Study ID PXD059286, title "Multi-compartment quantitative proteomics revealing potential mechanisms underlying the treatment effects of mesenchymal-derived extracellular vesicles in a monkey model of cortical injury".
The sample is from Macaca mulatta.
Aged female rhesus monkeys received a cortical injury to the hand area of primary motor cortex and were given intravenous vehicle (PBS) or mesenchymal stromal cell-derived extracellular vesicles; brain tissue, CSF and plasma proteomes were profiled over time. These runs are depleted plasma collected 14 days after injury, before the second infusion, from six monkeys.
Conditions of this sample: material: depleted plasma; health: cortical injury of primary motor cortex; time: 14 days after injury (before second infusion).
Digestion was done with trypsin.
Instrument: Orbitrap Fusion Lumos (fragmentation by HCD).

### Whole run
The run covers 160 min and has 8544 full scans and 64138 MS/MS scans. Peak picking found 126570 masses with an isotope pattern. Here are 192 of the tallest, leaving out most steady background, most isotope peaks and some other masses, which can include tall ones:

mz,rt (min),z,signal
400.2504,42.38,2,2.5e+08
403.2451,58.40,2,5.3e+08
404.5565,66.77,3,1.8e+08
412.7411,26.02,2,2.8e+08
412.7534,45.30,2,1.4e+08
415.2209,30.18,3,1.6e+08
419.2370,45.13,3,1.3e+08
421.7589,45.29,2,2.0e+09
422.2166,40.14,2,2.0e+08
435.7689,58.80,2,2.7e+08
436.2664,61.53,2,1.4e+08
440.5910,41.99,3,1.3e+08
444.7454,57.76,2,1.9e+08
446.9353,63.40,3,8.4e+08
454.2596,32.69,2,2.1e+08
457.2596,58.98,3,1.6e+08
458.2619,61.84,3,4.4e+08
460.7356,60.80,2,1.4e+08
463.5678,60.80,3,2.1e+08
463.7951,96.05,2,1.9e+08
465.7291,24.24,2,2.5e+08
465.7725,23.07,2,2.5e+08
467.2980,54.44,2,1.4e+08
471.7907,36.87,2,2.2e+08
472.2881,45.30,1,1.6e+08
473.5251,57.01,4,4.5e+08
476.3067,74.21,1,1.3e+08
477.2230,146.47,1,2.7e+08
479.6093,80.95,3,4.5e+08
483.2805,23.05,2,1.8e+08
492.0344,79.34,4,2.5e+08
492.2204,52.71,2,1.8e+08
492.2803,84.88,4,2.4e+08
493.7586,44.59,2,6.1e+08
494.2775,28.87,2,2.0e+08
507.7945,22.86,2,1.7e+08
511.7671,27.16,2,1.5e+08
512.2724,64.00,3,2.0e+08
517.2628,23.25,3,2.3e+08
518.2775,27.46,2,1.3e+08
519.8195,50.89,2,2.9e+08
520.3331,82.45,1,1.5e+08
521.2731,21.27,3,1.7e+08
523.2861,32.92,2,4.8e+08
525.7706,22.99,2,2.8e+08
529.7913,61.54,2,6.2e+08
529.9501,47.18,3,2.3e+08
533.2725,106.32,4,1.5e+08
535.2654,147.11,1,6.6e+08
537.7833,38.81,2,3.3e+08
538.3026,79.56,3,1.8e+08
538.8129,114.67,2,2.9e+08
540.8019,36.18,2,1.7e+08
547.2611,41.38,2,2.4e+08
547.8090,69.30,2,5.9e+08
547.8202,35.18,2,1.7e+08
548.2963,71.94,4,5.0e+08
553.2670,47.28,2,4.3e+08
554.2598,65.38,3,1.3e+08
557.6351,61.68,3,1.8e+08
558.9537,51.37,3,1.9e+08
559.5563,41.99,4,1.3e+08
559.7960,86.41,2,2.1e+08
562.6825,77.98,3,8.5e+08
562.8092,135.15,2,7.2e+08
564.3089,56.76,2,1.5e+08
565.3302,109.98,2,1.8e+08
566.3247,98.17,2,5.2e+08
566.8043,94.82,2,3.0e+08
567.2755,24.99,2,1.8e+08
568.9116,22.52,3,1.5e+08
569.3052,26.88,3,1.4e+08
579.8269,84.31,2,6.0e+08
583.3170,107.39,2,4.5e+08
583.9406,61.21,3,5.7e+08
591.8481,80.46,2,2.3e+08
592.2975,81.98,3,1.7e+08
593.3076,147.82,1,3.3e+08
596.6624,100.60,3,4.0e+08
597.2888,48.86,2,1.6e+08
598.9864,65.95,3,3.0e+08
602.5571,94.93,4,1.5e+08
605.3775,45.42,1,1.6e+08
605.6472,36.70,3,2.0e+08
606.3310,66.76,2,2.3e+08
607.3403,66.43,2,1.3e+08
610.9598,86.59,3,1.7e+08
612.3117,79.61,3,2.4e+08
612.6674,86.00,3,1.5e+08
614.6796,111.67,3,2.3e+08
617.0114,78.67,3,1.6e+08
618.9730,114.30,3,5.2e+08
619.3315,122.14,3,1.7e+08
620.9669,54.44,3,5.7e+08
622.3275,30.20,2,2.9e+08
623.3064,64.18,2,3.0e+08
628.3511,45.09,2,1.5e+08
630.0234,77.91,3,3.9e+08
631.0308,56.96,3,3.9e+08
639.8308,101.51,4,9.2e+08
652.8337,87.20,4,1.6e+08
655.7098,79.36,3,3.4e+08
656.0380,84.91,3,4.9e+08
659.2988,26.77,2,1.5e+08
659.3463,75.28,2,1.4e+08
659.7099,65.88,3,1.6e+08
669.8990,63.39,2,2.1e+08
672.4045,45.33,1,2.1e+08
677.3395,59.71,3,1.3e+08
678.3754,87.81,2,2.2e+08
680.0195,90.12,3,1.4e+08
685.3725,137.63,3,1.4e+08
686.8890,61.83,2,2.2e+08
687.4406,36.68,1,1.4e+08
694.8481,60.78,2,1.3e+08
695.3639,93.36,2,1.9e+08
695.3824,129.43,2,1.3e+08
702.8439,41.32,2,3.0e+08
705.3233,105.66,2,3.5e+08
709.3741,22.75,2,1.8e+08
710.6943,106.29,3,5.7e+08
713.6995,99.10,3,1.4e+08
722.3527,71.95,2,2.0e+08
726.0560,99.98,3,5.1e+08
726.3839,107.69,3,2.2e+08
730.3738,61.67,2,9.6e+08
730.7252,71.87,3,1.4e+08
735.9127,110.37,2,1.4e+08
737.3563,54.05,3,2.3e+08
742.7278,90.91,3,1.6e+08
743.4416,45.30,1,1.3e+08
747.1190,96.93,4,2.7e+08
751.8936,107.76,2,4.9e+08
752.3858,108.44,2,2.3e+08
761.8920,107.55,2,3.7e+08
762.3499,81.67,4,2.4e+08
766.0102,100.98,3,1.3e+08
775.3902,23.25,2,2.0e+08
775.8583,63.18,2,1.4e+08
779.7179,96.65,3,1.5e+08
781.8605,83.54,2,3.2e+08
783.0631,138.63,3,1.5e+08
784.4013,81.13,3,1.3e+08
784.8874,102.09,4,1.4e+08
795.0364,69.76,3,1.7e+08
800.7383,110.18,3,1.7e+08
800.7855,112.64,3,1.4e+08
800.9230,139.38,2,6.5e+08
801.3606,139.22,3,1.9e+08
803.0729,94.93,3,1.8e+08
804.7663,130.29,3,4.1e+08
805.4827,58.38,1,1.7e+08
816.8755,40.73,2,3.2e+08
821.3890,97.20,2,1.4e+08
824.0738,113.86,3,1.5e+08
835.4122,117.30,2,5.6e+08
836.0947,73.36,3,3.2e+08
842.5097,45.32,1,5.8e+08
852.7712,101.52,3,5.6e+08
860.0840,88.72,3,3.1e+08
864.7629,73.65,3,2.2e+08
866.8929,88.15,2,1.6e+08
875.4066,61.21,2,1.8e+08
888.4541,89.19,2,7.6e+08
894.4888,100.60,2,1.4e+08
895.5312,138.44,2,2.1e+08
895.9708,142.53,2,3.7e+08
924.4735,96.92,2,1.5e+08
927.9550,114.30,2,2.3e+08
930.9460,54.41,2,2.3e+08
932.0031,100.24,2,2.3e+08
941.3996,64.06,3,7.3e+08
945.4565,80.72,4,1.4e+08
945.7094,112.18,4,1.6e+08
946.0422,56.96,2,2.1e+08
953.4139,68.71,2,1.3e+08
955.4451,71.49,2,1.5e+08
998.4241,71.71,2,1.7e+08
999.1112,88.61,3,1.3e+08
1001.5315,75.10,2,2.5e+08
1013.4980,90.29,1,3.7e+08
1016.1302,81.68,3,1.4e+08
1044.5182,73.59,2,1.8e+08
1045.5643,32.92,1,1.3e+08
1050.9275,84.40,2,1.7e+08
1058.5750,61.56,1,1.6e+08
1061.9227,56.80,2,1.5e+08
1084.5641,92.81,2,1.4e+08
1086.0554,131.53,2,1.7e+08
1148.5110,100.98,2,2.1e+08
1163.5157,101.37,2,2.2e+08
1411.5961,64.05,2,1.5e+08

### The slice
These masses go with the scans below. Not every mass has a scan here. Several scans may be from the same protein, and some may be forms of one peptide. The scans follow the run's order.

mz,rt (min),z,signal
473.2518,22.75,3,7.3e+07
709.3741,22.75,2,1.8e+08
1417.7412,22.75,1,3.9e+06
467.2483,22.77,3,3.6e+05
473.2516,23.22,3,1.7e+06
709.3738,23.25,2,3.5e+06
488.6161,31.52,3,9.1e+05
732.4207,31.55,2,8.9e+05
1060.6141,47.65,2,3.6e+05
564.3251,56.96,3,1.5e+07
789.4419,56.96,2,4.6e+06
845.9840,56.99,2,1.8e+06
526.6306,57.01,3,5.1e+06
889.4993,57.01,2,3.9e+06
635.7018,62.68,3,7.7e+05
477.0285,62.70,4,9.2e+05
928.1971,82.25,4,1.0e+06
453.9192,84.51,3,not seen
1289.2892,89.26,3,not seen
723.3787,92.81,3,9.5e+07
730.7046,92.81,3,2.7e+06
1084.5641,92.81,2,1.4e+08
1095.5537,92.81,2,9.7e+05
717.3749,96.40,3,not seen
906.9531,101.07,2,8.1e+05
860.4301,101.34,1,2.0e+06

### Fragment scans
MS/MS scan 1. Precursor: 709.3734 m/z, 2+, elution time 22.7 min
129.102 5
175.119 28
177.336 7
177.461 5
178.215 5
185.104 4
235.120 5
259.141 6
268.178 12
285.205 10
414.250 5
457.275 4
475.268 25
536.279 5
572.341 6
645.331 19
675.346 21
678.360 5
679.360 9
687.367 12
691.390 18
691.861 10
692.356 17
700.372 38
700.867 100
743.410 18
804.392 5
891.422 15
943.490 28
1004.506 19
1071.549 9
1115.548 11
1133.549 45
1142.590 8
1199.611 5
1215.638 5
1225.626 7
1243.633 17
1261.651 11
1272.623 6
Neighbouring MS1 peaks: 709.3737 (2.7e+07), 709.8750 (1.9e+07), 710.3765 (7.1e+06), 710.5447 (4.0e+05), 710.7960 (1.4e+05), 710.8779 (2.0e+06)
Peak assignments:
700.867 p-NH3^2+
1133.549 y10
700.372 p-H2O^2+
175.119 y1
943.490 b8
475.268 y4
675.346 y6
1004.506 y9
645.331 y11^2+
743.410 b6
1243.633 b11
891.422 y8
268.178 b2-NH3
1115.548 y10-H2O
285.205 b2
1071.549 b9
1142.590 b10
1225.626 b11-H2O
259.141 y2-NH3
1272.623 y11-NH3
536.279 b9^2+
1215.638 a11
414.250 b3
804.392 y7
Likeliest peptide: KRELSEAEQATR (confidence 99%)

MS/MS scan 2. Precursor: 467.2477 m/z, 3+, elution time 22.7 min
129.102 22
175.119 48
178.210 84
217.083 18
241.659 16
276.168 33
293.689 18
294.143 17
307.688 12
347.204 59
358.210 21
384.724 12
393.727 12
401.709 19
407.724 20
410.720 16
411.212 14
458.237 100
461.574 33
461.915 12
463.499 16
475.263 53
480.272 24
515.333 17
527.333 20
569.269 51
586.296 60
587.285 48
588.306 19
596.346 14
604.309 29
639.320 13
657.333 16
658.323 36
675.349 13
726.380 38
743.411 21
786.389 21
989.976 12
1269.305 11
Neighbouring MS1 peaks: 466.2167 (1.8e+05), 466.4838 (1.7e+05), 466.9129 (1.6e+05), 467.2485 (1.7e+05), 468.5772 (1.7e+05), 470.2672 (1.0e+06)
Against scan 1, this peptide measures about 18.01 Da lighter. The peaks in common include that scan's b6, y1 and y4. Moved by the same mass: that scan's y6 to 657.333.
Peak assignments:
458.237 y4-NH3
586.296 y5
347.204 y3
475.263 y4
569.269 y5-NH3
175.119 y1
726.380 b6-NH3
461.574 p-NH3^3+
276.168 y2
604.309 b11-H2O^2+
743.411 b6
407.724 b7^2+
527.333 b4
217.083 int(SE)
657.333 y6
596.346 b5-H2O
639.320 y6-H2O
307.688 b5^2+
Likeliest peptide: KRELSEAE[Dehydrated]QATR (confidence 90%)

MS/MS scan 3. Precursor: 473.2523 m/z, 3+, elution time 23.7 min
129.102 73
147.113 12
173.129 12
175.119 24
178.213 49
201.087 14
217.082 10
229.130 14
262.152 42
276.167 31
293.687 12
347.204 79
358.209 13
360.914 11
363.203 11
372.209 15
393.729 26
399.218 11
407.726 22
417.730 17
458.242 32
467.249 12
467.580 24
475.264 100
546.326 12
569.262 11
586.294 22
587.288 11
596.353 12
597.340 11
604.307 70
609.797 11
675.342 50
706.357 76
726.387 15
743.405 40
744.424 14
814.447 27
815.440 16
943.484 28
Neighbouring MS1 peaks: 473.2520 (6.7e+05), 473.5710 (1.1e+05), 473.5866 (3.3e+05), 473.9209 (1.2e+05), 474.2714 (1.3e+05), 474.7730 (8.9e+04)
The same neutral mass as scan 1, at another charge. Shared peaks include that scan's b6, b8, y1, y4 and y6.
Peak assignments:
475.264 y4
347.204 y3
604.307 y5
675.342 y6
743.405 b6
458.242 y4-NH3
276.167 y2
943.484 b8
814.447 b7
467.580 p-NH3^3+
175.119 y1
407.726 b7^2+
586.294 y5-H2O
372.209 b6^2+
726.387 b6-NH3
229.130 y4-H2O^2+
201.087 int(EA)
596.353 b5-H2O
467.249 p-H2O^3+
363.203 b6-H2O^2+
597.340 b5-NH3
217.082 int(SE)
Likeliest peptide: KRELSEAEQATR (confidence 99%)

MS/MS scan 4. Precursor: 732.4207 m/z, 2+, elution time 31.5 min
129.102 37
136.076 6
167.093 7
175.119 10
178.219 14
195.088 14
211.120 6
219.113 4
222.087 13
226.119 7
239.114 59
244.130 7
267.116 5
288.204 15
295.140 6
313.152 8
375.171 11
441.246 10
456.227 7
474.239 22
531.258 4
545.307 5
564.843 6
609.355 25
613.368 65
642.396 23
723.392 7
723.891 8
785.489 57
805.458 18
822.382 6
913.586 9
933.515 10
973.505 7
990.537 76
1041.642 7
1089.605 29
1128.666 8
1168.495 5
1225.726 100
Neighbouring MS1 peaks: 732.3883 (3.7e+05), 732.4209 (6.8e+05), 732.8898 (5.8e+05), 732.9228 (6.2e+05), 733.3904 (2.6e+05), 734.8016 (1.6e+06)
Peak assignments:
1225.726 y11
613.368 y11^2+
239.114 b2
785.489 y7
1089.605 b10
175.119 y1
441.246 int(PSQK)
913.586 y8
1128.666 y10
313.152 int(PSQ)
1041.642 y9
295.140 int(PSQ-H2O)
564.843 y10^2+
211.120 a2
545.307 b10^2+
Likeliest peptide: THPSQKPLSITVR (confidence 99%)

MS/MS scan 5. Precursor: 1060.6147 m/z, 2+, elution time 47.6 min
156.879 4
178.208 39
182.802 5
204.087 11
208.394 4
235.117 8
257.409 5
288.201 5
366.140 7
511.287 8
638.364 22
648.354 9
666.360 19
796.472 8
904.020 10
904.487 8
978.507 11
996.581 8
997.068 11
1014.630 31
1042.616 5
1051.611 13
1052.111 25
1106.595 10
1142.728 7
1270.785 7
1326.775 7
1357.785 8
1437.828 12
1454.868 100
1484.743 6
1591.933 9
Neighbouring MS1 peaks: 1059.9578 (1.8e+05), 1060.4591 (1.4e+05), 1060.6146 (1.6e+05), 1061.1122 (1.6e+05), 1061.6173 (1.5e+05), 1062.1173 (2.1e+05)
Peak assignments:
1454.868 y13
1014.630 y9
1052.111 p-NH3^2+
638.364 a6
666.360 b6
1051.611 p-H2O^2+
1437.828 y13-NH3
978.507 b9
904.020 y16^2+
1106.595 b10
1591.933 y14
648.354 b6-H2O
796.472 y14^2+
235.117 int(HP)
511.287 b5-H2O
1142.728 y10
1270.785 y11
Likeliest peptide: LSINTHPSQKPLSITVRTK (confidence 90%)

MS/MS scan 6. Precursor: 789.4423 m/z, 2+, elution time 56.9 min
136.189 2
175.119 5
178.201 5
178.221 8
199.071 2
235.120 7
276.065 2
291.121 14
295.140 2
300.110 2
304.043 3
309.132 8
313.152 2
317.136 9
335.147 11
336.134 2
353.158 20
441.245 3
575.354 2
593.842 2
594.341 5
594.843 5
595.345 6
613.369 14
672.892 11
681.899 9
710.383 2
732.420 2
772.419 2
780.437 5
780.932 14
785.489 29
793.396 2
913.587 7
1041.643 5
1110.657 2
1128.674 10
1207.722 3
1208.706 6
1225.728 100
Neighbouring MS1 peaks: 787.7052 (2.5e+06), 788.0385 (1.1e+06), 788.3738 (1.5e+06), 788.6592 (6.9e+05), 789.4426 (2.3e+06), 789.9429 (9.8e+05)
Relative to scan 4, the neutral mass is about 114.04 Da heavier. Recurring here: that scan's y1, y7, y8, y9, y10, y11 and y11^2+. Moved by the same mass: that scan's b2 to 353.158 (b3 here).
Peak assignments:
1225.728 y11
785.489 y7
353.158 b3
613.369 y11^2+
780.932 p-NH3^2+
672.892 y12-H2O^2+
335.147 b3-H2O
1128.674 y10
681.899 y12^2+
235.120 int(HP)
913.587 y8
1208.706 y11-NH3
1041.643 y9
175.119 y1
780.437 p-H2O^2+
1207.722 y11-H2O
441.245 int(PSQK)
336.134 b3-NH3
295.140 int(PSQ-H2O)
1110.657 y10-H2O
793.396 b7
199.071 b2-NH3
732.420 y13^2+
313.152 int(PSQ)
575.354 y5
Likeliest peptide: NTHPSQKPLSITVR (confidence 99%)

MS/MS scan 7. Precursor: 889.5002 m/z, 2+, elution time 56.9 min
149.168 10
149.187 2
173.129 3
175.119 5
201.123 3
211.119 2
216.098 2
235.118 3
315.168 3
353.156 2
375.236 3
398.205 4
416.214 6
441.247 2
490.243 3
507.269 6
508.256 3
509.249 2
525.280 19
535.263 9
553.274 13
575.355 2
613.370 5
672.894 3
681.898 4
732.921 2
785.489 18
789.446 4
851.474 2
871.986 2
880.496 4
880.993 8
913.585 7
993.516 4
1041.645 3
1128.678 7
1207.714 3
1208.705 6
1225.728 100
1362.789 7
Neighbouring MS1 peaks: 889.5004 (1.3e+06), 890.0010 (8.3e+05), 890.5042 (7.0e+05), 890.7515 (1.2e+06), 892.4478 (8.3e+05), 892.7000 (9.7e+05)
Compared with scan 6, the neutral mass is about 200.12 Da heavier. The peaks in common include scan 6's y5, y7, y8, y9, y10, y11, y11^2+ and y12^2+. Shifted by that mass: scan 6's b3 to 553.274 (b5 here), b7 to 993.516 (b9 here).
Peak assignments:
1225.728 y11
525.280 a5
785.489 y7
553.274 b5
535.263 b5-H2O
880.993 p-NH3^2+
913.585 y8
1128.678 y10
1362.789 y12
416.214 b4
1208.705 y11-NH3
613.370 y11^2+
175.119 y1
880.496 p-H2O^2+
681.898 y12^2+
789.446 y14^2+
993.516 b9
398.205 b4-H2O
315.168 b3
672.894 y12-H2O^2+
201.123 b2
173.129 a2
1041.645 y9
1207.714 y11-H2O
375.236 y3
235.118 int(HP)
216.098 int(NT)
441.247 int(PSQK)
353.156 int(NTH)
575.355 y5
Likeliest peptide: SINTHPSQKPLSITVR (confidence 99%)

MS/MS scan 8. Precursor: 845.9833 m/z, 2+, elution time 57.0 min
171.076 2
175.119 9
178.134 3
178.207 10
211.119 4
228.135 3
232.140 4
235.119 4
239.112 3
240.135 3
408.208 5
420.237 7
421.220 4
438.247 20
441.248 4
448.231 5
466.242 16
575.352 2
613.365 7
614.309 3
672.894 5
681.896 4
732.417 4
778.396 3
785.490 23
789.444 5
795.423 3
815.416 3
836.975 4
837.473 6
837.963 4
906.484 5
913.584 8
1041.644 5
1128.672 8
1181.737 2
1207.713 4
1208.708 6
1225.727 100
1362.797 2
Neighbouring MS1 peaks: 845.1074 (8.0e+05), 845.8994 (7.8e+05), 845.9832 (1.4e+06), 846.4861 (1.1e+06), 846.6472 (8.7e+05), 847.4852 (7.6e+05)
Compared with scan 7, this peptide measures about 87.03 Da lighter. The two peak together, so the shorter may have broken off the longer in the ion source. Recurring here: that scan's y8, y9, y10, y11, y11^2+, y12, y12^2+ and y14^2+. Shifted by that mass: scan 7's b3 to 228.135 (b2 here), b5 to 466.242 (b4 here), b9 to 906.484 (b8 here).
Peak assignments:
1225.727 y11
785.490 y7
438.247 a4
466.242 b4
175.119 y1
1128.672 y10
913.584 y8
613.365 y11^2+
1208.708 y11-NH3
837.473 p-NH3^2+
448.231 b4-H2O
789.444 y14^2+
672.894 y12-H2O^2+
1041.644 y9
906.484 b8
211.119 int(TH-CO)
732.417 y13^2+
681.896 y12^2+
836.975 p-H2O^2+
441.248 int(PSQK)
235.119 int(HP)
1207.713 y11-H2O
228.135 b2
239.112 int(TH)
1362.797 y12
575.352 y5
Likeliest peptide: INTHPSQKPLSITVR (confidence 99%)

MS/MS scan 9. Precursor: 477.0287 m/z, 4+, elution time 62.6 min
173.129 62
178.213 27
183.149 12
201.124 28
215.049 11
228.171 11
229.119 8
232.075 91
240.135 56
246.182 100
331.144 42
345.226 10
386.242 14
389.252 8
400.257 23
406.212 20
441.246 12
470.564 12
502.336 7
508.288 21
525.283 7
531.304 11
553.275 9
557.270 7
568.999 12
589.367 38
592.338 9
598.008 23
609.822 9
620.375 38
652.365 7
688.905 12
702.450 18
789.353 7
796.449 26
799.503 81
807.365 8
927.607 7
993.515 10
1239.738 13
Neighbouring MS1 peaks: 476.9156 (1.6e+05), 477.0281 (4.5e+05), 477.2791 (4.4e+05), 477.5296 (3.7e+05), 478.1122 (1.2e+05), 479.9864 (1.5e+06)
Against scan 5, this peptide measures about 215.13 Da lighter. Moved by the same mass, divided by the ion's charge: that scan's y9 to 799.503 (y7 here), y10 to 927.607 (y8 here), y13 to 1239.738 (y11 here), y14^2+ to 688.905 (y12^2+ here), y16^2+ to 796.449 (y14^2+ here).
Peak assignments:
799.503 y7
173.129 a2
620.375 y11^2+
589.367 y5
201.124 b2
796.449 y14^2+
400.257 y7^2+
598.008 y16^3+
702.450 y6
1239.738 y11
568.999 y15^3+
441.246 int(PSQK)
688.905 y12^2+
531.304 y14^3+
389.252 y3
927.607 y8
502.336 y4
Likeliest peptide: LSINTHPSQKPLSITVR[Methyl] (confidence 85%) / other (confidence 15%)

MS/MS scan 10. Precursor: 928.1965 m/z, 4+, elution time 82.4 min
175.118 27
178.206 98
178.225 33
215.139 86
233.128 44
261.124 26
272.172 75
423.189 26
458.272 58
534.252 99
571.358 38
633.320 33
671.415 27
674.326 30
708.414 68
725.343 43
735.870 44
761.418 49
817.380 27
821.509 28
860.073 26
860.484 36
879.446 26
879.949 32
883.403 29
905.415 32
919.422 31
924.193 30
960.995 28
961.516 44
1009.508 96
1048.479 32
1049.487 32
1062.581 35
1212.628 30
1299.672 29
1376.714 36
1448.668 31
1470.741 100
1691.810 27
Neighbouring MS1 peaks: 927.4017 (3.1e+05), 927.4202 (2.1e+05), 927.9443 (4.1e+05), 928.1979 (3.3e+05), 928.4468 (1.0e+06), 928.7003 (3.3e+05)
Peak assignments:
1470.741 y13
1009.508 y18^2+
215.139 a2
272.172 y2
708.414 y6
458.272 y4
735.870 y13^2+
233.128 int(PY-CO)
571.358 y5
879.949 y16^2+ iso1
1212.628 y10
1299.672 y11
960.995 y17^2+
821.509 y7
175.118 y1
879.446 y16^2+
261.124 int(PY)
Likeliest peptide: ELSEAEQATRTM[Oxidation]EAQPYSTVGNSNNYLHLSVPR selected as M+1 (confidence 90%)

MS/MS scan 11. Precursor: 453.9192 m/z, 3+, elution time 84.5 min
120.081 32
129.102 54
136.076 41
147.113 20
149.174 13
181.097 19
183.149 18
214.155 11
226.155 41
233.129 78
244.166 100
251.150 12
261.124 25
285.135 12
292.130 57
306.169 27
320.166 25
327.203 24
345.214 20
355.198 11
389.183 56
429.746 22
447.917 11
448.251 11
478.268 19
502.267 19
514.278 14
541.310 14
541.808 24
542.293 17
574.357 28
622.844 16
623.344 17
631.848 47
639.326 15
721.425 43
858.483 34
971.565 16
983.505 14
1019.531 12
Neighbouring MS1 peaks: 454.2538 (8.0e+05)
Peak assignments:
244.166 y2
233.129 a2
292.130 int(YQ)
389.183 b3
129.102 y1-H2O
631.848 y10^2+
721.425 y6
136.076 Y immonium
226.155 y2-H2O
858.483 y7
120.081 F immonium
574.357 y5
320.166 b5^2+
261.124 b2
327.203 y3-H2O
541.808 y9-NH3^2+
429.746 y7^2+
147.113 y1
345.214 y3
478.268 int(FTKT)
502.267 b4
623.344 y10-H2O^2+ iso1
971.565 y8
622.844 y10-H2O^2+
639.326 b5
514.278 int(HFTK)
541.310 y9-H2O^2+
251.150 int(IH)
285.135 int(HF)
448.251 p-H2O^3+ iso1
447.917 p-H2O^3+
Likeliest peptide: PYQIHFTKTPK (confidence 99%)

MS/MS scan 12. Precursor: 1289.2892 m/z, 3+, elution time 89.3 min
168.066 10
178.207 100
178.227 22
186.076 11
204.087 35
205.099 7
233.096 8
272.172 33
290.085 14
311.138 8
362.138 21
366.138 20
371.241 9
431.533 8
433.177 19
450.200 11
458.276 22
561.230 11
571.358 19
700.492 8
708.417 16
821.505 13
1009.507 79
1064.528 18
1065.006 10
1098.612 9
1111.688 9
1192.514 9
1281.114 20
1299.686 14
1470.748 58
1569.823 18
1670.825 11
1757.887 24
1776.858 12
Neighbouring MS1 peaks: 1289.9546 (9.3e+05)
Peak assignments:
1009.507 y18^2+
1470.748 y13
272.172 y2
1757.887 y16
458.276 y4
571.358 y5
1064.528 y19-H2O^2+
1569.823 y14
708.417 y6
1299.686 y11
821.505 y7
1098.612 y9
371.241 y3
Likeliest peptide: RELSEAEQATRTM[Oxidation]EAQPYSTVGNSNNYLHLSVPR selected as M+1 (confidence 70%) / RELSEAEQATRTM[Oxidation]EAQ[Deamidated]PYSTVGNSNNYLHLSVPR (confidence 10%) / RELSEAEQ[Deamidated]ATRTM[Oxidation]EAQPYSTVGNSNNYLHLSVPR (confidence 5%) / other (confidence 15%)

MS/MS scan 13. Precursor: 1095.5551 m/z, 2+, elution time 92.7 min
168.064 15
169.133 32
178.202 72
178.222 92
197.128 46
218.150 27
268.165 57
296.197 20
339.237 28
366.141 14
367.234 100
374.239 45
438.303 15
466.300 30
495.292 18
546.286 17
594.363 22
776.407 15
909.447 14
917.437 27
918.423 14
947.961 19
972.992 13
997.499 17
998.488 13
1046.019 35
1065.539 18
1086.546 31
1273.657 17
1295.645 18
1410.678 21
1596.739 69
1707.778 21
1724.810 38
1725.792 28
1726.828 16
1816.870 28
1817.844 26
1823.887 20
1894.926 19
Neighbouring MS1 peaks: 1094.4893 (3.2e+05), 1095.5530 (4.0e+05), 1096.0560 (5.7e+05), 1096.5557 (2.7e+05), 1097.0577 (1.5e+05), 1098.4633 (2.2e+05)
Peak assignments:
367.234 b4
1596.739 y16
268.165 int(PVA)
197.128 b2
374.239 y4
1724.810 y17
1046.019 y21^2+
169.133 a2
1086.546 p-H2O^2+
466.300 b5
1816.870 b18
339.237 a4
218.150 y2
594.363 b6
1410.678 y14
1707.778 y17-NH3
296.197 b3
1823.887 y18
947.961 y19^2+
1894.926 y19
1295.645 y13
495.292 int(PVAVQ)
1065.539 b11
997.499 y10
Likeliest peptide: VPVAVQGEDAVQSLTQGDGVAK and a sodium ion in place of a proton (+21.982 Da), position not fixed by the fragments (confidence 90%)

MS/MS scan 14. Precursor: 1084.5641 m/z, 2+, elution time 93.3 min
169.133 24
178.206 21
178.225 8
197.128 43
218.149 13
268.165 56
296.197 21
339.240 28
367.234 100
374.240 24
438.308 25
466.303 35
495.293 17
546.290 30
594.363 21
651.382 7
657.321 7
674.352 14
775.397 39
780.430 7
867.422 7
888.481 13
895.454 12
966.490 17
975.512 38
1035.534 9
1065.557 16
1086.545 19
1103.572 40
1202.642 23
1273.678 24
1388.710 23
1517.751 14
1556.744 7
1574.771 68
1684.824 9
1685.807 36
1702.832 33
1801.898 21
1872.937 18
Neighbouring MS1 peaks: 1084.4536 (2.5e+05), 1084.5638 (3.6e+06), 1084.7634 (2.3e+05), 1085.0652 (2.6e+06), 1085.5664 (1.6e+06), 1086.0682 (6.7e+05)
Relative to scan 13, the neutral mass is about 21.98 Da lighter. Shared peaks include scan 13's b2, b3, b4, b5, b6, b11, y2 and y4. Moved by the same mass: that scan's y10 to 975.512, y13 to 1273.678, y14 to 1388.710, y16 to 1574.771, y17 to 1702.832.
Peak assignments:
367.234 b4
1574.771 y16
268.165 int(PVA)
197.128 b2
1103.572 y11
775.397 y8
975.512 y10
1685.807 y17-NH3
466.303 b5
1702.832 y17
546.290 y6
339.240 a4
438.308 a5
169.133 a2
1273.678 y13
374.240 y4
1388.710 y14
1202.642 y12
1801.898 y18
594.363 b6
296.197 b3
1086.545 y11-NH3
1872.937 y19
966.490 b10
495.293 int(PVAVQ)
1065.557 b11
674.352 y7
1517.751 y15
218.149 y2
888.481 y9
895.454 b9
1684.824 y17-H2O
1556.744 y16-H2O
780.430 b8
657.321 y7-NH3
651.382 b7
Likeliest peptide: VPVAVQGEDAVQSLTQGDGVAK (confidence 99%)

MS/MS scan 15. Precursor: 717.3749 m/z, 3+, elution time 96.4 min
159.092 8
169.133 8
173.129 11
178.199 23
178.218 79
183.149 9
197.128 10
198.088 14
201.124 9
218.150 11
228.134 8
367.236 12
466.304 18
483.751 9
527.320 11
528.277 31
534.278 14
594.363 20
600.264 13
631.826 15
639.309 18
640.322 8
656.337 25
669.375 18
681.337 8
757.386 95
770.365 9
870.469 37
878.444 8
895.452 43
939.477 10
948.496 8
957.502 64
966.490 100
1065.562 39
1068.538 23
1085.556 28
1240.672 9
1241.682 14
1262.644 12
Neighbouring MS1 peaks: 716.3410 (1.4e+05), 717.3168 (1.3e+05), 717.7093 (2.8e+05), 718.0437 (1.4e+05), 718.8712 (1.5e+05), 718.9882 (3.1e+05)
Against scan 14, the neutral mass is about 18.01 Da lighter. Recurring here: scan 14's b2, b4, b5, b6, b9, b10, b11 and y2. Shifted by that mass: that scan's y6 to 528.277, y7 to 656.337, y8 to 757.386, y9 to 870.469, y10 to 957.502.
Peak assignments:
966.490 b10
757.386 y8
957.502 y10
895.452 b9
1065.562 b11
870.469 y9
528.277 y6
1085.556 y11
656.337 y7
1068.538 y11-NH3
594.363 b6
466.304 b5
639.309 y7-NH3
534.278 y11-H2O^2+
1262.644 b13-H2O
367.236 b4
218.150 y2
197.128 b2
770.365 y16-NH3^2+
201.124 y2-NH3
169.133 a2
228.134 int(VQ)
Likeliest peptide: VPVAVQGEDAVQSLTQGD[Dehydrated]GVAK (confidence 85%) / other (confidence 15%)

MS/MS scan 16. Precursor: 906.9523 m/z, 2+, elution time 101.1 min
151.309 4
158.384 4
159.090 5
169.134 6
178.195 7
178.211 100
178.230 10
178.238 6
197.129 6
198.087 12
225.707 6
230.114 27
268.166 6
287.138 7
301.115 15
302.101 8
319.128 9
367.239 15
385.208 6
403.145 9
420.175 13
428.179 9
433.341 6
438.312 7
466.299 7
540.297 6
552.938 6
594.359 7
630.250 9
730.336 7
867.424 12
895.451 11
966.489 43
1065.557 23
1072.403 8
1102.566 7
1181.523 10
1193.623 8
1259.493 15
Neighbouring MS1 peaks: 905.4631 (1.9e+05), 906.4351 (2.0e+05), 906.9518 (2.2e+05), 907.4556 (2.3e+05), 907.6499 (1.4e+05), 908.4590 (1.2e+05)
Against scan 14, the neutral mass is about 355.22 Da lighter. Shared peaks include that scan's b2, b4, b5, b6, b9, b10 and b11. Shifted by that mass: scan 14's y7 to 319.128 (y3 here), y8 to 420.175 (y4 here).
Peak assignments:
966.489 b10
1065.557 b11
367.239 b4
301.115 y3-H2O
420.175 y4
895.451 b9
403.145 y4-NH3
319.128 y3
302.101 y3-NH3
1193.623 b12
466.299 b5
287.138 int(TQG)
594.359 b6
730.336 y7-H2O
197.129 b2
169.134 a2
268.166 int(PVA)
Likeliest peptide: VPVAVQGEDAVQSLTQGD (confidence 99%)

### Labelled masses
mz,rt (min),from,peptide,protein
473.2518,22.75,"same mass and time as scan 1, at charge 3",KRELSEAEQATR,Complement C3 (H9EXI6)
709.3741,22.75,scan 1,KRELSEAEQATR,Complement C3 (H9EXI6)
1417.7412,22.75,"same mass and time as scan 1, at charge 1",KRELSEAEQATR,Complement C3 (H9EXI6)
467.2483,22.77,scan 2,KRELSEAE[Dehydrated]QATR,Complement C3 (H9EXI6)
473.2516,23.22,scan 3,KRELSEAEQATR,Complement C3 (H9EXI6)
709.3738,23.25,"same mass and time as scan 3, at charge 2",KRELSEAEQATR,Complement C3 (H9EXI6)
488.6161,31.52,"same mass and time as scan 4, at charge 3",THPSQKPLSITVR,Complement C3 (H9EXI6)
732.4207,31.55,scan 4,THPSQKPLSITVR,Complement C3 (H9EXI6)
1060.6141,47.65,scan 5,LSINTHPSQKPLSITVRTK,Complement C3 (H9EXI6)
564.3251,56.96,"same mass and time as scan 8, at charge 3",INTHPSQKPLSITVR,Complement C3 (H9EXI6)
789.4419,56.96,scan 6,NTHPSQKPLSITVR,Complement C3 (H9EXI6)
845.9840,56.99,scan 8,INTHPSQKPLSITVR,Complement C3 (H9EXI6)
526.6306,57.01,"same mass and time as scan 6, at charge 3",NTHPSQKPLSITVR,Complement C3 (H9EXI6)
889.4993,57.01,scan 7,SINTHPSQKPLSITVR,Complement C3 (H9EXI6)
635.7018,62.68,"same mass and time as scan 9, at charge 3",LSINTHPSQKPLSITVR[Methyl],Complement C3 (H9EXI6)
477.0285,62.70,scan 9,LSINTHPSQKPLSITVR[Methyl],Complement C3 (H9EXI6)
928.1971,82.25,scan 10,ELSEAEQATRTM[Oxidation]EAQPYSTVGNSNNYLHLSVPR selected as M+1,Complement C3 (H9EXI6)
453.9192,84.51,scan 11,PYQIHFTKTPK,Complement C3 (H9EXI6)
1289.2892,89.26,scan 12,RELSEAEQATRTM[Oxidation]EAQPYSTVGNSNNYLHLSVPR selected as M+1 (uncertain),Complement C3 (H9EXI6)
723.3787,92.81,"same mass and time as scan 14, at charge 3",VPVAVQGEDAVQSLTQGDGVAK,Complement C3 (H9EXI6)
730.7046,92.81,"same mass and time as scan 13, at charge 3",VPVAVQGEDAVQSLTQGDGVAK with a sodium ion in place of a proton (+21.982 Da) (unlocalised),Complement C3 (H9EXI6)
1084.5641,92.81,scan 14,VPVAVQGEDAVQSLTQGDGVAK,Complement C3 (H9EXI6)
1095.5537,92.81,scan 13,VPVAVQGEDAVQSLTQGDGVAK + a sodium ion in place of a proton (+21.982 Da) (site open),Complement C3 (H9EXI6)
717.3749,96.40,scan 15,VPVAVQGEDAVQSLTQGD[Dehydrated]GVAK,Complement C3 (H9EXI6)
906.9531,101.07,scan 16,VPVAVQGEDAVQSLTQGD,Complement C3 (H9EXI6)
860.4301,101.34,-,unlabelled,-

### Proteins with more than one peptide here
- Scans 1, 2, 3, 4, 5, 6, 7, 8, 9, 10, 11, 12, 13, 14, 15 and 16: 12 peptides of Complement C3 (C3, H9EXI6). These scans cover residues 352-362 and 387-462 of its 1663 residues.